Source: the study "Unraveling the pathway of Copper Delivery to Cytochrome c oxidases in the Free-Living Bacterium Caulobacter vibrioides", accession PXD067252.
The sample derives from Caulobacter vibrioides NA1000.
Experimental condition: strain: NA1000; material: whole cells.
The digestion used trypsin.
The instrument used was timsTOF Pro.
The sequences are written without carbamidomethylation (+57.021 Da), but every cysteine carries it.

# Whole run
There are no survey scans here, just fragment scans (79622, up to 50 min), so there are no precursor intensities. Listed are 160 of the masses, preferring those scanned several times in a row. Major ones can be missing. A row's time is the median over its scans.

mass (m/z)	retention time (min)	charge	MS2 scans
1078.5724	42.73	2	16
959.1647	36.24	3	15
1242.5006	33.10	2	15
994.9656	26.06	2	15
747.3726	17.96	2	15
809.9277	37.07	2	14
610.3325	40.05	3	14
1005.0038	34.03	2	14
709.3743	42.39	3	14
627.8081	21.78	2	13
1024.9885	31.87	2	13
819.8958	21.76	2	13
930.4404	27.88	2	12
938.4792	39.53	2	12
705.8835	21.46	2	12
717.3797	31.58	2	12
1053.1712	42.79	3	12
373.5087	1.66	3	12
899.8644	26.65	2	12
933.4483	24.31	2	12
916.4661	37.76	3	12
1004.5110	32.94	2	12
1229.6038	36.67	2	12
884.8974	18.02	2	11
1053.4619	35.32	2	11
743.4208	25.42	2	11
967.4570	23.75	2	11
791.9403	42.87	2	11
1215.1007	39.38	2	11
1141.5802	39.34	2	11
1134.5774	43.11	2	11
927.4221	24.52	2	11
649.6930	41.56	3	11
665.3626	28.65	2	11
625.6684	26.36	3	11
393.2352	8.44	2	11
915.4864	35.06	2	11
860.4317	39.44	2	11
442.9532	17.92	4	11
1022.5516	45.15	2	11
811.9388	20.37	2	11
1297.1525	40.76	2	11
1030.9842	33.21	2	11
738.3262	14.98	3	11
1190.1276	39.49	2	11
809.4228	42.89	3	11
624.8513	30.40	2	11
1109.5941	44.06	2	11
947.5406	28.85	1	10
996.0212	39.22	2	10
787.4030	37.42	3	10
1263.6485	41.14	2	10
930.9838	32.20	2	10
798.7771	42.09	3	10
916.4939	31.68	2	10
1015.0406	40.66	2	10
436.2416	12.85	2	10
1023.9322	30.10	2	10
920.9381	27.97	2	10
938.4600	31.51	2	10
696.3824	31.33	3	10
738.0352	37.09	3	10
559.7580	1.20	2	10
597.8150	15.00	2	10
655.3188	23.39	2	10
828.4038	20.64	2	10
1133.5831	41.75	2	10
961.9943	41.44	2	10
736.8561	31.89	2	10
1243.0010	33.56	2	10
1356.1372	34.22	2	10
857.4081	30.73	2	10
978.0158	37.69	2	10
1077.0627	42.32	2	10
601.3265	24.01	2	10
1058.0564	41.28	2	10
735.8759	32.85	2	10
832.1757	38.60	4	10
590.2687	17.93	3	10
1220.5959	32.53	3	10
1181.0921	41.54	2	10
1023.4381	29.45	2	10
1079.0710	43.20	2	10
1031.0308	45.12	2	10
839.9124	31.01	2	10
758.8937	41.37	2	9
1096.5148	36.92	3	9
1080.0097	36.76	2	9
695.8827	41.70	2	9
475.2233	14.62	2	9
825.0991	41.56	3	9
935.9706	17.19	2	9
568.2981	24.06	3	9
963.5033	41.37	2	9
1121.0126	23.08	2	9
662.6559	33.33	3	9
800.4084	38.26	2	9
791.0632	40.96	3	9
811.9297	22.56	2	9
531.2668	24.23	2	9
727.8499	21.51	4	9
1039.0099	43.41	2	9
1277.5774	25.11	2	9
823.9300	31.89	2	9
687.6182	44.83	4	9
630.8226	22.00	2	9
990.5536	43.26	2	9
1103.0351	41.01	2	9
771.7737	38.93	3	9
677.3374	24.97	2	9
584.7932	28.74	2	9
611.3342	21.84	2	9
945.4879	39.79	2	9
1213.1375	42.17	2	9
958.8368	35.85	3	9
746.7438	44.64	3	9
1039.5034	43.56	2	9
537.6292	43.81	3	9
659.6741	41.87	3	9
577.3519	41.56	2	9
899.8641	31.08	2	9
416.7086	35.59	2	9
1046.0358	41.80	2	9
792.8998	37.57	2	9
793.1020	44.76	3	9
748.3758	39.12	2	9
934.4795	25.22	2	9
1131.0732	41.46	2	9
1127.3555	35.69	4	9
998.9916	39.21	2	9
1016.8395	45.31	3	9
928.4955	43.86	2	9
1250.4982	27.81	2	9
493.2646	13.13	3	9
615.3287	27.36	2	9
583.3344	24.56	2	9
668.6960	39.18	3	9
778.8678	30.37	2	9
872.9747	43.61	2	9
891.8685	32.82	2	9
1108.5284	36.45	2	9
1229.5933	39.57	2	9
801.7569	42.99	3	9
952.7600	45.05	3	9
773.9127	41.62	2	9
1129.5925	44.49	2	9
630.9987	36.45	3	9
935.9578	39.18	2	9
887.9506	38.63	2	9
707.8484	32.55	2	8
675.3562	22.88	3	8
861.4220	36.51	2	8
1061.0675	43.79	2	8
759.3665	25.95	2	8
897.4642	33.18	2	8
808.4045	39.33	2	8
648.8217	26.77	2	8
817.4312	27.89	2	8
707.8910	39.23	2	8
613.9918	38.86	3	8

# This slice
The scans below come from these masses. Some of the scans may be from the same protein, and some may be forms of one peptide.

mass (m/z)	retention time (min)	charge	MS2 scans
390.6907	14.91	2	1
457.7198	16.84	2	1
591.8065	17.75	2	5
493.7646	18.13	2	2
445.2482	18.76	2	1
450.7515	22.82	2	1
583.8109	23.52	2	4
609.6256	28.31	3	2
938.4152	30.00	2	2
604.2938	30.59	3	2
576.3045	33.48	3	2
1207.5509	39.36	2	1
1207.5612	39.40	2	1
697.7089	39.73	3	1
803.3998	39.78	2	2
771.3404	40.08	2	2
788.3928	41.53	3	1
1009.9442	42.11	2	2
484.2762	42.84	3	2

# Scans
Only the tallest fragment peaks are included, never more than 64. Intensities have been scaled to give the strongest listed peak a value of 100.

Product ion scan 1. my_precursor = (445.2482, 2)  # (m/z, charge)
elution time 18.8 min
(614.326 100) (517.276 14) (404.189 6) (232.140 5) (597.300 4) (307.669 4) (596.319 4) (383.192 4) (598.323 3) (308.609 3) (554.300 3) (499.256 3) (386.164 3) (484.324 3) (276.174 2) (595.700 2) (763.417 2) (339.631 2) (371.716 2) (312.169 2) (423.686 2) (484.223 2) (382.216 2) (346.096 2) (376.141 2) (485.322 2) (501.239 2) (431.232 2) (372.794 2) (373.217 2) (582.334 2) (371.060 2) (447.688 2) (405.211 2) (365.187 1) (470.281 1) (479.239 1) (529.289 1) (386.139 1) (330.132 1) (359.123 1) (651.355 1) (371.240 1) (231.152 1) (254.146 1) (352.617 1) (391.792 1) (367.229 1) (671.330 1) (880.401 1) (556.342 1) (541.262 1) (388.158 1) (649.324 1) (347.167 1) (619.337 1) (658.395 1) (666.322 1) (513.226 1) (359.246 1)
Proposed peptide: no confident match

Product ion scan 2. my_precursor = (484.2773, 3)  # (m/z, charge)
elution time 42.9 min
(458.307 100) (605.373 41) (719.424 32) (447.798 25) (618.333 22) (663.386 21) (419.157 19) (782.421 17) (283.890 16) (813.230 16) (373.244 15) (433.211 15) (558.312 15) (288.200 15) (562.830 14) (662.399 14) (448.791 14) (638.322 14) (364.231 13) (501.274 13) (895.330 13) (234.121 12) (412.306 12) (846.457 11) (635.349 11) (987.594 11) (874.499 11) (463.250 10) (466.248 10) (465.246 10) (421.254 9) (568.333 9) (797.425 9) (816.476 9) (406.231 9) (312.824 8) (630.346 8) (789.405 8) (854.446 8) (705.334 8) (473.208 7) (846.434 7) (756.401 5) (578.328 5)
Proposed peptide: DVLHIGPGGFGLLR (secure)
Protein: Antiporter protein (CCNA_00408, A0A0H3C6S0)
Interpreted peaks: y2 (288.20), y4 (458.31), y5 (605.37), y6 (662.40), y7 (719.42), y8 (816.48), b4 (465.25), b5 (578.33), b6 (635.35), b9 (846.46), int LHI (364.23), int LHIG (421.25)

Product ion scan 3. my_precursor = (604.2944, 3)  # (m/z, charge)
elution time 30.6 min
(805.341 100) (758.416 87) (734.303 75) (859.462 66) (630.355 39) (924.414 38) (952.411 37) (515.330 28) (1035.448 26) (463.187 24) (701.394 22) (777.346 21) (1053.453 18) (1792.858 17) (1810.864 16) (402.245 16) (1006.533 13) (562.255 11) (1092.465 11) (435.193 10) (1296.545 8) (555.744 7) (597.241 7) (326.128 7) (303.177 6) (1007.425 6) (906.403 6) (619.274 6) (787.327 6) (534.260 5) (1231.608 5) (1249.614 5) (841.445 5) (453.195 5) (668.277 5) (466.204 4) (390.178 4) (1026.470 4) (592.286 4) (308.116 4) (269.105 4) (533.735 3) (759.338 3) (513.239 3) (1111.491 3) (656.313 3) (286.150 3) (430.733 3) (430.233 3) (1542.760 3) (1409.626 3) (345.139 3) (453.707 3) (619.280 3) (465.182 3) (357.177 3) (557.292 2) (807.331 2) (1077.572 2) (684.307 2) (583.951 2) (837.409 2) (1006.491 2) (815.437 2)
Proposed peptide: HMGHVGDAFTGADLVQR (secure)
Protein: Amidophosphoribosyltransferase (purF, A0A0H3C8U0)
Interpreted peaks: y2 (303.18), y3 (402.25), y4 (515.33), y5 (630.36), y6 (701.39), y7 (758.42), y8 (859.46), y8^2 (430.23), y9 (1006.53), y10 (1077.57), y12 (1249.61), y15 (1542.76), y16^2 (837.41), b2 (269.11), b3 (326.13), b4 (463.19), b5 (562.26), b6 (619.27), b7 (734.30), b8 (805.34), b9 (952.41), b10 (1053.45), b11^2 (555.74), b13 (1296.55), b14 (1409.63), y2-17 (286.15), y8-18 (841.45), y12-18 (1231.61), b3-18 (308.12), b8-18 (787.33), b10-18 (1035.45), b11-18 (1092.47), a4 (435.19), a5 (534.26), a8 (777.35), a9 (924.41), p (1810.86), int TGAD (345.14), int GADL (357.18), y8^2 iso1 (430.73)

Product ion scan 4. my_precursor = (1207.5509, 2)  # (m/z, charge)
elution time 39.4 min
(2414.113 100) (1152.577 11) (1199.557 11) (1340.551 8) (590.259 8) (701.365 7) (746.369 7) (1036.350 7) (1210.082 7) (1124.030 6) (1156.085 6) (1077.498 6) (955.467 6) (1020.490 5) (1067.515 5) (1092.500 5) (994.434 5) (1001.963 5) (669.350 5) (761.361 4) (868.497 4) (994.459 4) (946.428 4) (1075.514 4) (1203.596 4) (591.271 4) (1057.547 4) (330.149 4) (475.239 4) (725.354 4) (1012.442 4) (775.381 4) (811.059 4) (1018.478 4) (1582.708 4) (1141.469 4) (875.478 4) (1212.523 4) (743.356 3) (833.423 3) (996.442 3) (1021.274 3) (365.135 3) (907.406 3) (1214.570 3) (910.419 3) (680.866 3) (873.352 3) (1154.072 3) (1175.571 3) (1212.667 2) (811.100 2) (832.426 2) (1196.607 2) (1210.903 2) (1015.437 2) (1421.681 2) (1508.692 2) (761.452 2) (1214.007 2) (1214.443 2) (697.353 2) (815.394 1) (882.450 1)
Proposed peptide: TYNPATLAELQAM(+15.99)SPGYDWNR (probable)
Protein: Zinc metalloprotease (CCNA_03619, A0A0H3CCN8)
Interpreted peaks: y3 (475.24), y4 (590.26), y7 (907.41), y8 (994.43), y9 (1141.47), y10 (1212.52), y11 (1340.55), y13 (1582.71), y18^2 (1018.48), y19^2 (1075.51), b8 (832.43), b8-17 (815.39), p (2414.11)

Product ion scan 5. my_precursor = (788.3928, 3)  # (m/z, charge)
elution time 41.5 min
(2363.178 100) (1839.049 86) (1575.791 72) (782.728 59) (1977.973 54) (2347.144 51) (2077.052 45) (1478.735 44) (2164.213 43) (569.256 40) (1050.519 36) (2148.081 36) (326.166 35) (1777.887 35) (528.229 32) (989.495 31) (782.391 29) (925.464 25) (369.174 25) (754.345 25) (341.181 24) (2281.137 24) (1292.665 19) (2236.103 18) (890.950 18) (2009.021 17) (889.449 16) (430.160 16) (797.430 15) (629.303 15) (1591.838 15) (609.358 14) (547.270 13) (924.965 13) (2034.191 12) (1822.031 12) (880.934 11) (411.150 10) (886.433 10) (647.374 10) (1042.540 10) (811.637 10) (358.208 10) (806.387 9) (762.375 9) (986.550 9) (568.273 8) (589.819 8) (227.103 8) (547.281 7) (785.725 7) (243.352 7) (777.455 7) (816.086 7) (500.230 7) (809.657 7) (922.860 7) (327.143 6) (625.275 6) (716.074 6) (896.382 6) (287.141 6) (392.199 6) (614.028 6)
Proposed peptide: QSAVEAWIADNKPDAIFM(+15.99)AAAK (probable)
Protein: GDP-L-fucose synthase (fcl, A0A0H3C5H3)
Interpreted peaks: y10 (1050.52), y11^2 (589.82), y12 (1292.67), y14 (1478.74), y15 (1591.84), y16 (1777.89), y16^2 (889.45), y17^2 (924.97), y18 (1977.97), y18^2 (989.50), y19 (2077.05), y20 (2148.08), y16-17^2 (880.93), b4-17 (369.17), b6-18 (568.27), b6-17 (569.26), b7-18 (754.35), p-18^3 (782.39), p-17^3 (782.73), p (2363.18), int KPD (341.18), y17^2 iso1 (925.46)

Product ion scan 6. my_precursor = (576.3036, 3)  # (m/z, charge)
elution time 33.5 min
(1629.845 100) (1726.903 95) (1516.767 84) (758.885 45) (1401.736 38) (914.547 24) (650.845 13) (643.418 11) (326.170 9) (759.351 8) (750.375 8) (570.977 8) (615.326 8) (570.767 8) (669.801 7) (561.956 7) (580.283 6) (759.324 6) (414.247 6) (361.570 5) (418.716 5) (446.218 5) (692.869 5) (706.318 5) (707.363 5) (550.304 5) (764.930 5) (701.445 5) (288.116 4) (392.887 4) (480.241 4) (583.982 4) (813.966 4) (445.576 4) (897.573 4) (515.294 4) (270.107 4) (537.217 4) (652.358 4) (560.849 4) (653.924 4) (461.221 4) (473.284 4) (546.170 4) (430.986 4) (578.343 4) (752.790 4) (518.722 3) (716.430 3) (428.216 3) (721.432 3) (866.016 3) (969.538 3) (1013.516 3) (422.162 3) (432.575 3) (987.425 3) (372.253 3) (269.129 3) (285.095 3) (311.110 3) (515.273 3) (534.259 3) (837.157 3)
Proposed peptide: PLDTAAEDRDLILER (secure)
Protein: Hydrophobic ligand-binding SRPBCC domain protein (CCNA_03173, A0A0H3CE50)
Interpreted peaks: y5 (643.42), y7 (914.55), y8^2 (515.29), y10^2 (615.33), y11^2 (650.85), y12 (1401.74), y13 (1516.77), y13^2 (758.89), y14 (1629.85), b3 (326.17), y12-17^2 (692.87), y13-17^2 (750.38), b5-18 (480.24), p (1726.90)

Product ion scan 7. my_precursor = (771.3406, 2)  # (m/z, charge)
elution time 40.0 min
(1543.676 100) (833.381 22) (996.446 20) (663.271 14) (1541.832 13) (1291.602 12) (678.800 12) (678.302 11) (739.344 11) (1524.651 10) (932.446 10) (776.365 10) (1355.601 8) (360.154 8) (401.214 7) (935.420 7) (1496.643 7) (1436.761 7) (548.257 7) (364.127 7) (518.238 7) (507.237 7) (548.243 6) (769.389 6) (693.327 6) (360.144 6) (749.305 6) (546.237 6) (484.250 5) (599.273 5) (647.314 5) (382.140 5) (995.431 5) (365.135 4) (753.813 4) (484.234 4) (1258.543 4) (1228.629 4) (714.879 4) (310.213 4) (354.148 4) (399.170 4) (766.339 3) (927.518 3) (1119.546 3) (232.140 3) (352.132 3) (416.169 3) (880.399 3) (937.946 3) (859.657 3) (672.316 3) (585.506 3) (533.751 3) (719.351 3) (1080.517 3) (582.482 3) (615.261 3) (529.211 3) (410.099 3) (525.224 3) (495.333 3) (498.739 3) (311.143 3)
Proposed peptide: WPDFYGIDM(+15.99)PER (secure)
Protein: Amidophosphoribosyltransferase (purF, A0A0H3C8U0)
Interpreted peaks: y3 (401.21), y4 (548.24), y5 (663.27), y6 (776.37), y7 (833.38), y8 (996.45), y10 (1258.54), y11 (1355.60), y11^2 (678.30), b3 (399.17), b4 (546.24), y4-64 (484.25), y7-64 (769.39), y8-64 (932.45), y11-64 (1291.60), a4 (518.24), p-64^2 (739.34), int PDF (360.15), int PDFYGI (693.33), y11^2 iso1 (678.80)
Probably co-isolated: LPVIAISEPNADFR [z=2] - b3 (310.21), y6 (719.35), y8 (935.42), y10 (1119.55)

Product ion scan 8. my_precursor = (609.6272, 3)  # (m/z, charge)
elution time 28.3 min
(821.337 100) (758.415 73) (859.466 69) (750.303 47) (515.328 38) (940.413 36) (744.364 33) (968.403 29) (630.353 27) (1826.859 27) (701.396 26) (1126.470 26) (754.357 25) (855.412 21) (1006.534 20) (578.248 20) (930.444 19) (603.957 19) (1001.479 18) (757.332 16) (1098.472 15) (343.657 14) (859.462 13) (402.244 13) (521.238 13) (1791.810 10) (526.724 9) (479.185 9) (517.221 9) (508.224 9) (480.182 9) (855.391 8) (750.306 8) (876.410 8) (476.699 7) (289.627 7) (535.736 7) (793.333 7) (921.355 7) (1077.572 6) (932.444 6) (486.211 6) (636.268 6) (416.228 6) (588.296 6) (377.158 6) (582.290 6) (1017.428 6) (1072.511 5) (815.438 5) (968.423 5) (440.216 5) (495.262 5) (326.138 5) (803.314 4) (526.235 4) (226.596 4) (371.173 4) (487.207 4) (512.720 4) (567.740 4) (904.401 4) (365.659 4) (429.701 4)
Against scan 3, the neutral mass is about 16.00 Da heavier. The peaks in common include scan 3's y3, y4, y5, y6, y7, y8, y9 and y10. Moved by the same mass: scan 3's b4 to 479.19, b5 to 578.25, b7 to 750.30, b8 to 821.34, b9 to 968.40.
Proposed peptide: HM(+15.99)GHVGDAFTGADLVQR (secure)
Protein: Amidophosphoribosyltransferase (purF, A0A0H3C8U0)
Interpreted peaks: y3 (402.24), y4 (515.33), y5 (630.35), y6 (701.40), y7 (758.42), y8 (859.46), y9 (1006.53), y10 (1077.57), b4 (479.19), b5 (578.25), b5^2 (289.63), b7 (750.30), b8 (821.34), b9 (968.40), b11 (1126.47), y9-17^2 (495.26), y11-17^2 (588.30), b8-64 (757.33), b8-18 (803.31), b9-64 (904.40), b10-18^2 (526.24), a9 (940.41), a11 (1098.47), p-17^3 (603.96), p (1826.86)
Probably co-isolated: FAAWAEQSGPR [z=2] - y4 (416.23), y7 (744.36), y8 (930.44), y9 (1001.48), y10 (1072.51)

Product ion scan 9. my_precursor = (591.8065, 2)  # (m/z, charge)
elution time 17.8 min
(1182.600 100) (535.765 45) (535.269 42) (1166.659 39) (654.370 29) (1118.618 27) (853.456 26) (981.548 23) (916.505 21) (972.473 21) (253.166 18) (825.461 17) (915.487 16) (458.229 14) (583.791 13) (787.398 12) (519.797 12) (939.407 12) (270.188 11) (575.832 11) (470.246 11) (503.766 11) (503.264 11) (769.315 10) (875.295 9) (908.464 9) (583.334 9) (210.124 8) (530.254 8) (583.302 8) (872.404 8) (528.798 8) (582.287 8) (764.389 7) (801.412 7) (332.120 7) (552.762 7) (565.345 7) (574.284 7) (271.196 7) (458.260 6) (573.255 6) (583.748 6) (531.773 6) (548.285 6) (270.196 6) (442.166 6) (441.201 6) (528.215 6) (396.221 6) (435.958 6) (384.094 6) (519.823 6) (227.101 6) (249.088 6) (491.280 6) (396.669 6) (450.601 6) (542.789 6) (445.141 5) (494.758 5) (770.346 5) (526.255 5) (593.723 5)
Proposed peptide: LPGNM(+15.99)AIGHTR (secure)
Protein: Amidophosphoribosyltransferase (purF, A0A0H3C8U0)
Interpreted peaks: y4 (470.25), y5 (583.33), y6 (654.37), y7 (801.41), y8^2 (458.23), y9 (972.47), y10^2 (535.27), y10-64^2 (503.26), y10-18^2 (526.26), p-17^2 (583.30), y10-64^2 iso1 (503.77)

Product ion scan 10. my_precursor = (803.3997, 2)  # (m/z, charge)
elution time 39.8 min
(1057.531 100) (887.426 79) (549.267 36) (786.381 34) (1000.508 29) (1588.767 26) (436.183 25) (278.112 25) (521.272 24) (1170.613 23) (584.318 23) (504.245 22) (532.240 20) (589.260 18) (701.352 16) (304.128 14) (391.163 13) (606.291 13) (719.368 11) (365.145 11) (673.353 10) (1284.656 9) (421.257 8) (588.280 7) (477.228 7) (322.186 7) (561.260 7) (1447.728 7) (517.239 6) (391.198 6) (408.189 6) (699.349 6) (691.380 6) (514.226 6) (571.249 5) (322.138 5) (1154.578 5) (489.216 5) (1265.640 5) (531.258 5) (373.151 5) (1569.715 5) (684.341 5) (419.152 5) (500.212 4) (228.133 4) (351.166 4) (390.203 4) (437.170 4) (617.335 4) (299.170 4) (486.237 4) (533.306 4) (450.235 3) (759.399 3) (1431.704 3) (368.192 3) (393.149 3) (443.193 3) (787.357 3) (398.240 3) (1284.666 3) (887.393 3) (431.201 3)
Proposed peptide: ASYNLGITSDYVFR (uncertain) or ASYNLGLTSDYVFR (uncertain) or ASYNIGLTSDYVFR (outside chance)
Protein: Porin (CCNA_02741, A0A0H3CBE4)
Interpreted peaks (top candidate): y2 (322.19), y3 (421.26), y4 (584.32), y5 (699.35), y6 (786.38), y7 (887.43), y8 (1000.51), y9 (1057.53), y10 (1170.61), y11 (1284.66), y12 (1447.73), b3 (322.14), b4 (436.18), b5 (549.27), b6 (606.29), b7 (719.37), b3-18 (304.13), b4-17 (419.15), b5-18 (531.26), b5-17 (532.24), b6-18 (588.28), b6-17 (589.26), b7-18 (701.35), a4 (408.19), a5 (521.27), a7 (691.38), int NL (228.13), int YN (278.11), int SYN (365.15), int YNL (391.20), int NLGI (398.24)

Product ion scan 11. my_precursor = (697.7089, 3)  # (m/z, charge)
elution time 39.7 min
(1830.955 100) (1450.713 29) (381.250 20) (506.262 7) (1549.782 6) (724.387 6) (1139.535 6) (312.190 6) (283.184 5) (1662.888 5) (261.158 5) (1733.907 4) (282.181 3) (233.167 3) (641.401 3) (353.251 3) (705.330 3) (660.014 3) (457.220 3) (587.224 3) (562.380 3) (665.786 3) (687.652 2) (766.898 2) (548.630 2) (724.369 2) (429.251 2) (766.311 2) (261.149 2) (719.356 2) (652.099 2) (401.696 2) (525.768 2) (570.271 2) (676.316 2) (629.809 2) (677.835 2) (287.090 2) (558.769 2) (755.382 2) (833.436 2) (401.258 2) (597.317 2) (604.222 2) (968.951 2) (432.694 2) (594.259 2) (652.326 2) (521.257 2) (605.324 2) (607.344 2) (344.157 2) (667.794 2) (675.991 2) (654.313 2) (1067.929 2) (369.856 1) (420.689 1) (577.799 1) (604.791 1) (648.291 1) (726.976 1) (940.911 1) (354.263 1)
Proposed peptide: IFPALVPITPEHASVEENK (secure)
Protein: Haloalkane dehalogenase (dhmA, B8H3S9)
Interpreted peaks: y6 (705.33), y8^2 (457.22), y10 (1139.54), y10^2 (570.27), y13 (1450.71), y14 (1549.78), y15 (1662.89), y16 (1733.91), y18^3 (660.01), b2 (261.16), b4 (429.25), b6 (641.40), b17 (1830.96), a2 (233.17), int PAL (282.18), int PIT (312.19), int PALV (381.25)

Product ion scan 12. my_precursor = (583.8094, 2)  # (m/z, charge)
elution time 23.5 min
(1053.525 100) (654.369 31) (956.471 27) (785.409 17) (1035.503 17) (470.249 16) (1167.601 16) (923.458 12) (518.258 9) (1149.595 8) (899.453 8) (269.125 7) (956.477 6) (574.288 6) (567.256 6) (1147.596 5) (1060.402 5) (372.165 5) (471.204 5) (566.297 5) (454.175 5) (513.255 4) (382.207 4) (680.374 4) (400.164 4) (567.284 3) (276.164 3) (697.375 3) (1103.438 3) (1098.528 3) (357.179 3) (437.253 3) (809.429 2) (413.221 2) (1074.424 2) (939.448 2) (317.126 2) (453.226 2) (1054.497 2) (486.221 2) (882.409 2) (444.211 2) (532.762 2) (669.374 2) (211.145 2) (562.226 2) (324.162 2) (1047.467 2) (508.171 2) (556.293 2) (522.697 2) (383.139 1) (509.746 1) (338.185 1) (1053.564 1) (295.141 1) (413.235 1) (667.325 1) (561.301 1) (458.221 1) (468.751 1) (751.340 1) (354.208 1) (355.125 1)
Relative to scan 9, the neutral mass is about 15.99 Da lighter. Shared peaks include that scan's y4 and y6. Shifted by that mass: that scan's y7 to 785.41, y9 to 956.47.
Proposed peptide: LPGNMAIGHTR (secure)
Protein: Amidophosphoribosyltransferase (purF, A0A0H3C8U0)
Interpreted peaks: y2 (276.16), y3 (413.22), y4 (470.25), y6 (654.37), y7 (785.41), y8 (899.45), y9 (956.47), y10 (1053.53), b2 (211.15), b4 (382.21), b5 (513.26), b7 (697.38), y4-17 (453.23), y5-17 (566.30), y9-17 (939.45), y10-18 (1035.50), y10-18^2 (518.26), b6-17 (567.26), a7 (669.37), int PGN (269.13), int NMA (317.13), int PGNM (400.16), int PGNMA (471.20)

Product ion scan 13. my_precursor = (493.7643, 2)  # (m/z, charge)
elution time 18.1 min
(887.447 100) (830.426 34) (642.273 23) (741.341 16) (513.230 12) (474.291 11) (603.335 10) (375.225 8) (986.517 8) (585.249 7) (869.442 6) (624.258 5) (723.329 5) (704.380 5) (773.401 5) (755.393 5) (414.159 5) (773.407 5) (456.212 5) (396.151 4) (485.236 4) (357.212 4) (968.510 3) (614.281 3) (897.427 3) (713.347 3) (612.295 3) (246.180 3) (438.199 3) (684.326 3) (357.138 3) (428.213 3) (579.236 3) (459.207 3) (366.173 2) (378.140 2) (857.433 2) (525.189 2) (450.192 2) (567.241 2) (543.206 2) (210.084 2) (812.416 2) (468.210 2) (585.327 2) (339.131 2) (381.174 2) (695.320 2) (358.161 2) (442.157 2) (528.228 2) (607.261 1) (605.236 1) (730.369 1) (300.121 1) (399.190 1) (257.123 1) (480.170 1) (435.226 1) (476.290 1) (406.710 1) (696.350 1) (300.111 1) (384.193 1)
Proposed peptide: no confident match

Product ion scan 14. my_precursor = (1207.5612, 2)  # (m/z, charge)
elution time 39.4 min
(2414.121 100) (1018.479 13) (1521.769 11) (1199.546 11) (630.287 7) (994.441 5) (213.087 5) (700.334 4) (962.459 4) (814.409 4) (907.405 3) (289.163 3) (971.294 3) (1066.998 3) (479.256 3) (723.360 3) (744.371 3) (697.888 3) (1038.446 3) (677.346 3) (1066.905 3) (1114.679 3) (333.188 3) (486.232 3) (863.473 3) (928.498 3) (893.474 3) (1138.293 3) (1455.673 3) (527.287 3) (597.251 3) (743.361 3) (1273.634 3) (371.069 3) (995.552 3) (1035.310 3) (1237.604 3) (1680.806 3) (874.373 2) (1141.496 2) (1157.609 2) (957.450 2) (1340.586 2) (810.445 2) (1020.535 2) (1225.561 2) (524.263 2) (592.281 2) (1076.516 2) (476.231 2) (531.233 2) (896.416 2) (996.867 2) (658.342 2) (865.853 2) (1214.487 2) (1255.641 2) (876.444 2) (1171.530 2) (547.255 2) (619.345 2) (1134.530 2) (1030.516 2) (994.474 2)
Same precursor as scan 4 and at about the same time. Recurring here: that scan's y7, y8 and y18^2.
Proposed peptide: TYNPATLAELQAM(+15.99)SPGYDWNR (probable)
Protein: Zinc metalloprotease (CCNA_03619, A0A0H3CCN8)
Interpreted peaks: y2 (289.16), y7 (907.41), y8 (994.44), y11 (1340.59), y18^2 (1018.48), b5 (547.26), b12 (1273.63), y19-17^2 (1067.00), b6-18 (630.29), b7-18 (743.36), b8-18 (814.41), b12-18 (1255.64), p (2414.12)

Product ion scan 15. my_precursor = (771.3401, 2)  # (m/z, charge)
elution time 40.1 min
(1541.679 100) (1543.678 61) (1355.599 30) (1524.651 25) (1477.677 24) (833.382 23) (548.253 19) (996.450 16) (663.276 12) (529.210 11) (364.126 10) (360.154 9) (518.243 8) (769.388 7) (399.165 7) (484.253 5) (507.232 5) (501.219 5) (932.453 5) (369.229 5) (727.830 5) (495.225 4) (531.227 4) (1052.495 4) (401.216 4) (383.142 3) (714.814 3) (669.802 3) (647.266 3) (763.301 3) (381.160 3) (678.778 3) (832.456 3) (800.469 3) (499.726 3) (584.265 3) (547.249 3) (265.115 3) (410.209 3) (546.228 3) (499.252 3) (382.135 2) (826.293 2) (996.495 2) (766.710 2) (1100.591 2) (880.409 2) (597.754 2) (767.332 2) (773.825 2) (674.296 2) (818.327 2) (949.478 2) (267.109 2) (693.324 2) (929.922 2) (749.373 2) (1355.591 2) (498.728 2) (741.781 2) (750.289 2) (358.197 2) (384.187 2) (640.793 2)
The same precursor as scan 7 and at about the same time. The peaks in common include scan 7's b3, b4, y3, y4, y5, y7, y8 and y11.
Proposed peptide: WPDFYGIDM(+15.99)PER (secure)
Protein: Amidophosphoribosyltransferase (purF, A0A0H3C8U0)
Interpreted peaks: y3 (401.22), y4 (548.25), y5 (663.28), y7 (833.38), y8 (996.45), y8^2 (498.73), y11 (1355.59), b3 (399.17), b4 (546.23), y3-17 (384.19), y4-64 (484.25), y4-17 (531.23), y7-64 (769.39), y8-64 (932.45), b3-18 (381.16), a4 (518.24), p (1541.68)

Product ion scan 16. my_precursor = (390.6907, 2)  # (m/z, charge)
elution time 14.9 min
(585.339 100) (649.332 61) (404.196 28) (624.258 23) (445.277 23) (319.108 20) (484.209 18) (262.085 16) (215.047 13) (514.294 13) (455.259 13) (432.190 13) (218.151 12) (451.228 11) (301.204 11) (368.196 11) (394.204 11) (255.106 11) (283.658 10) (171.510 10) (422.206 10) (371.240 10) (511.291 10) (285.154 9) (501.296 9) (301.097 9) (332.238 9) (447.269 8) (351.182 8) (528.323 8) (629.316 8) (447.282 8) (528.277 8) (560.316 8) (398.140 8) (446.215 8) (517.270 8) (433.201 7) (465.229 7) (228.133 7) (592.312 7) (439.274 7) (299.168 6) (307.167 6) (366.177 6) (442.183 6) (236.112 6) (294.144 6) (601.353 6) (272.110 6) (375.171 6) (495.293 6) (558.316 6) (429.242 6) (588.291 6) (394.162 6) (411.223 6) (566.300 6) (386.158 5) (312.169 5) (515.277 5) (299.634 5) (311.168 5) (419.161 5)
Proposed peptide: MGM(+15.99)NLAK (probable)
Protein: Amidophosphoribosyltransferase (purF, A0A0H3C8U0)
Interpreted peaks: y2 (218.15), y4 (445.28), y5 (592.31), y6 (649.33), y6-64 (585.34)

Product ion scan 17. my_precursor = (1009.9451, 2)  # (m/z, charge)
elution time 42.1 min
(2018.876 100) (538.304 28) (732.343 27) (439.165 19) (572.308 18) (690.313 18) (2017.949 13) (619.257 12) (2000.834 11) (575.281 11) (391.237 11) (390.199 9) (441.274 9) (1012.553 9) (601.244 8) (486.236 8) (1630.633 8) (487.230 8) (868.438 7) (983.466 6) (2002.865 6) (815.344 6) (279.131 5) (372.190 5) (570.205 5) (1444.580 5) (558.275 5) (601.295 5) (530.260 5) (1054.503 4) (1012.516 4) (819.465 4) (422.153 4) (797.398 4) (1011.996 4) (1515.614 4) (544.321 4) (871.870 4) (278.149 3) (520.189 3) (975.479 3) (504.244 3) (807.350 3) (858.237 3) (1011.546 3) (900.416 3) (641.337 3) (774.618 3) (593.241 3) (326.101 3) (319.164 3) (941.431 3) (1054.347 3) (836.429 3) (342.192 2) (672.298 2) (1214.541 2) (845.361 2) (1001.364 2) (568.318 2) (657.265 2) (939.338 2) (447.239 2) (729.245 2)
Proposed peptide: EFLNADDCADACVFLMK (probable)
Protein: GDP-L-fucose synthase (fcl, A0A0H3C5H3)
Interpreted peaks: y2 (278.15), y3 (391.24), y4 (538.30), y6 (797.40), y7 (868.44), y8 (983.47), y9 (1054.50), y10 (1214.54), y12 (1444.58), y13 (1515.61), y14^2 (815.34), y15^2 (871.87), b3 (390.20), b4 (504.24), b5 (575.28), b6 (690.31), b3-18 (372.19), b4-18 (486.24), b6-18 (672.30)

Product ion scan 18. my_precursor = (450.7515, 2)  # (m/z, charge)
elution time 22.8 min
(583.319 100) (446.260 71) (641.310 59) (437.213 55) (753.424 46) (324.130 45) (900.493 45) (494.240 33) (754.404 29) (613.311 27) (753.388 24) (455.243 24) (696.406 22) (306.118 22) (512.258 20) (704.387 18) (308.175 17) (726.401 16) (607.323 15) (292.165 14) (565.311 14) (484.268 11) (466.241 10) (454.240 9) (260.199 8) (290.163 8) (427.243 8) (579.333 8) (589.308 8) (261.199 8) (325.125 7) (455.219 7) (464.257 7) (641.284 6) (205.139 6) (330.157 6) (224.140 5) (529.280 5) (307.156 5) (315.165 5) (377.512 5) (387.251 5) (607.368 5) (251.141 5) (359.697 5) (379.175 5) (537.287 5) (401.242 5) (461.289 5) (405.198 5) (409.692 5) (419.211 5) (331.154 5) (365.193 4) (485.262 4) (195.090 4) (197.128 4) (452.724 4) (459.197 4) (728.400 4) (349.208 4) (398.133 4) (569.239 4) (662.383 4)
Proposed peptide: FGIHGEIK (secure)
Protein: 2,5-dioxovalerate dehydrogenase (CCNA_02881, A0A0H3CBS0)
Interpreted peaks: y2 (260.20), y4 (446.26), y5 (583.32), y5^2 (292.17), y6 (696.41), y7 (753.42), b4 (455.24), b5 (512.26), b6 (641.31), y5-18 (565.31), a5 (484.27), a6 (613.31), p (900.49), int GIH (308.18), int HGE (324.13), int GIHG (365.19), int IHGE (437.21)

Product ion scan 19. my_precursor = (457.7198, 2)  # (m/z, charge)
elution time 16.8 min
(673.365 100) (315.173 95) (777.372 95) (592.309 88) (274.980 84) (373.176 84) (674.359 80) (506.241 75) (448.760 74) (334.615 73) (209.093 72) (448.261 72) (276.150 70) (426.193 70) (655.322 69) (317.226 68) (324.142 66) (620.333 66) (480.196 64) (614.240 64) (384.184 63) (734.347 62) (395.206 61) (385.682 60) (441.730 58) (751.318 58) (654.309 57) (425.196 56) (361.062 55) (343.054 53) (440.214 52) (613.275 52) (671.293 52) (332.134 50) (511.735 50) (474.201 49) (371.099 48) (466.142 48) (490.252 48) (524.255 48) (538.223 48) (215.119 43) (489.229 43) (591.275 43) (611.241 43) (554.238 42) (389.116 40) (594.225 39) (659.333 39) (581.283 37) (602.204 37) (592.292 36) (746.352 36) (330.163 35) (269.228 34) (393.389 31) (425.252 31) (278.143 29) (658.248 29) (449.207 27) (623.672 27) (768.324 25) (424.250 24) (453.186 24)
Proposed peptide: HWTVEDK (probable)
Protein: Hydrophobic ligand-binding SRPBCC domain protein (CCNA_03173, A0A0H3CE50)
Interpreted peaks: y4 (490.25), y6 (777.37), b2 (324.14), b3 (425.20), b4 (524.26), b6 (768.32), b4-18 (506.24), p-17^2 (449.21)

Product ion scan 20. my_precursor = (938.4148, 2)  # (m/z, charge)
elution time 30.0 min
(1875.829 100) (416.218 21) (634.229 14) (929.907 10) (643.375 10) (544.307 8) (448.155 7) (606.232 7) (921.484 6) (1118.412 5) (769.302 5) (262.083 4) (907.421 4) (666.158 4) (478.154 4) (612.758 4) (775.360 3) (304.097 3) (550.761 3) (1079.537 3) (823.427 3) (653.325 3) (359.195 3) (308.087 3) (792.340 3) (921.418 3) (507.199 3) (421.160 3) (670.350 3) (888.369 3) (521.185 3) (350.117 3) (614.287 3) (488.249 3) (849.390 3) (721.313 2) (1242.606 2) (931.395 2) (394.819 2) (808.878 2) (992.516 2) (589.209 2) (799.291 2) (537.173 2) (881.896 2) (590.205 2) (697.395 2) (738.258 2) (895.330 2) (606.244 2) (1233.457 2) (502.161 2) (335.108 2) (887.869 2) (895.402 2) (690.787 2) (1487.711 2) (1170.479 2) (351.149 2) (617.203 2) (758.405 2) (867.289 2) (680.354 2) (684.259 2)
Proposed peptide: NM(+15.99)EGWYSAYDVKPGDK (secure)
Protein: Zinc metalloprotease (CCNA_03619, A0A0H3CCN8)
Interpreted peaks: y4 (416.22), y5 (544.31), y6 (643.38), y7 (758.41), y8 (921.48), y9 (992.52), y10 (1079.54), y11 (1242.61), b2 (262.08), b4 (448.16), b5 (634.23), b9 (1118.41), b10 (1233.46), y9-17^2 (488.25), b5-17 (617.20), b7-17 (867.29), a5 (606.23), p-17^2 (929.91), p (1875.83)

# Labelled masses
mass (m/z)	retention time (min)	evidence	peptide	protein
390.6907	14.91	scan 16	MGM(+15.99)NLAK	purF
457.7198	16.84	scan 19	HWTVEDK	Hydrophobic ligand-binding SRPBCC domain protein (A0A0H3CE50)
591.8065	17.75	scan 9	LPGNM(+15.99)AIGHTR	purF
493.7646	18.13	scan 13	not assigned	-
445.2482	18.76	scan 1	not assigned	-
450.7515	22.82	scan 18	FGIHGEIK	2,5-dioxovalerate dehydrogenase (A0A0H3CBS0)
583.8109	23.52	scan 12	LPGNMAIGHTR	purF
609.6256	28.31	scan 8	HM(+15.99)GHVGDAFTGADLVQR	purF
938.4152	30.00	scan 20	NM(+15.99)EGWYSAYDVKPGDK	Zinc metalloprotease (A0A0H3CCN8)
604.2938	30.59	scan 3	HMGHVGDAFTGADLVQR	purF
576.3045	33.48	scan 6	PLDTAAEDRDLILER	Hydrophobic ligand-binding SRPBCC domain protein (A0A0H3CE50)
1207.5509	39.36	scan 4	TYNPATLAELQAM(+15.99)SPGYDWNR	Zinc metalloprotease (A0A0H3CCN8)
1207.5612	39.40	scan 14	TYNPATLAELQAM(+15.99)SPGYDWNR	Zinc metalloprotease (A0A0H3CCN8)
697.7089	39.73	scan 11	IFPALVPITPEHASVEENK	dhmA
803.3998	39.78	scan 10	ASYNLGITSDYVFR (I or L uncertain)	Porin (A0A0H3CBE4)
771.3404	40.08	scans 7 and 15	WPDFYGIDM(+15.99)PER	purF
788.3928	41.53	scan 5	QSAVEAWIADNKPDAIFM(+15.99)AAAK	fcl
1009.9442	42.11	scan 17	EFLNADDCADACVFLMK	fcl
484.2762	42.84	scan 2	DVLHIGPGGFGLLR	Antiporter protein (A0A0H3C6S0)

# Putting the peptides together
- Scans 3, 7, 8, 9, 12, 15 and 16: 4 peptides of Amidophosphoribosyltransferase (purF, A0A0H3C8U0). These scans cover residues 73-100, 289-295 and 407-418 of its 500 residues.
- Scans 4, 14 and 20: 2 peptides of Zinc metalloprotease (CCNA_03619, A0A0H3CCN8). These scans cover residues 277-297 and 679-694 of its 706 residues.
- Scans 5 and 17: 2 peptides of GDP-L-fucose synthase (fcl, A0A0H3C5H3). These scans cover residues 59-80 and 225-241 of its 322 residues.
- Scans 6 and 19: 2 peptides of Hydrophobic ligand-binding SRPBCC domain protein (CCNA_03173, A0A0H3CE50). These scans cover residues 2-16 and 126-132 of its 158 residues.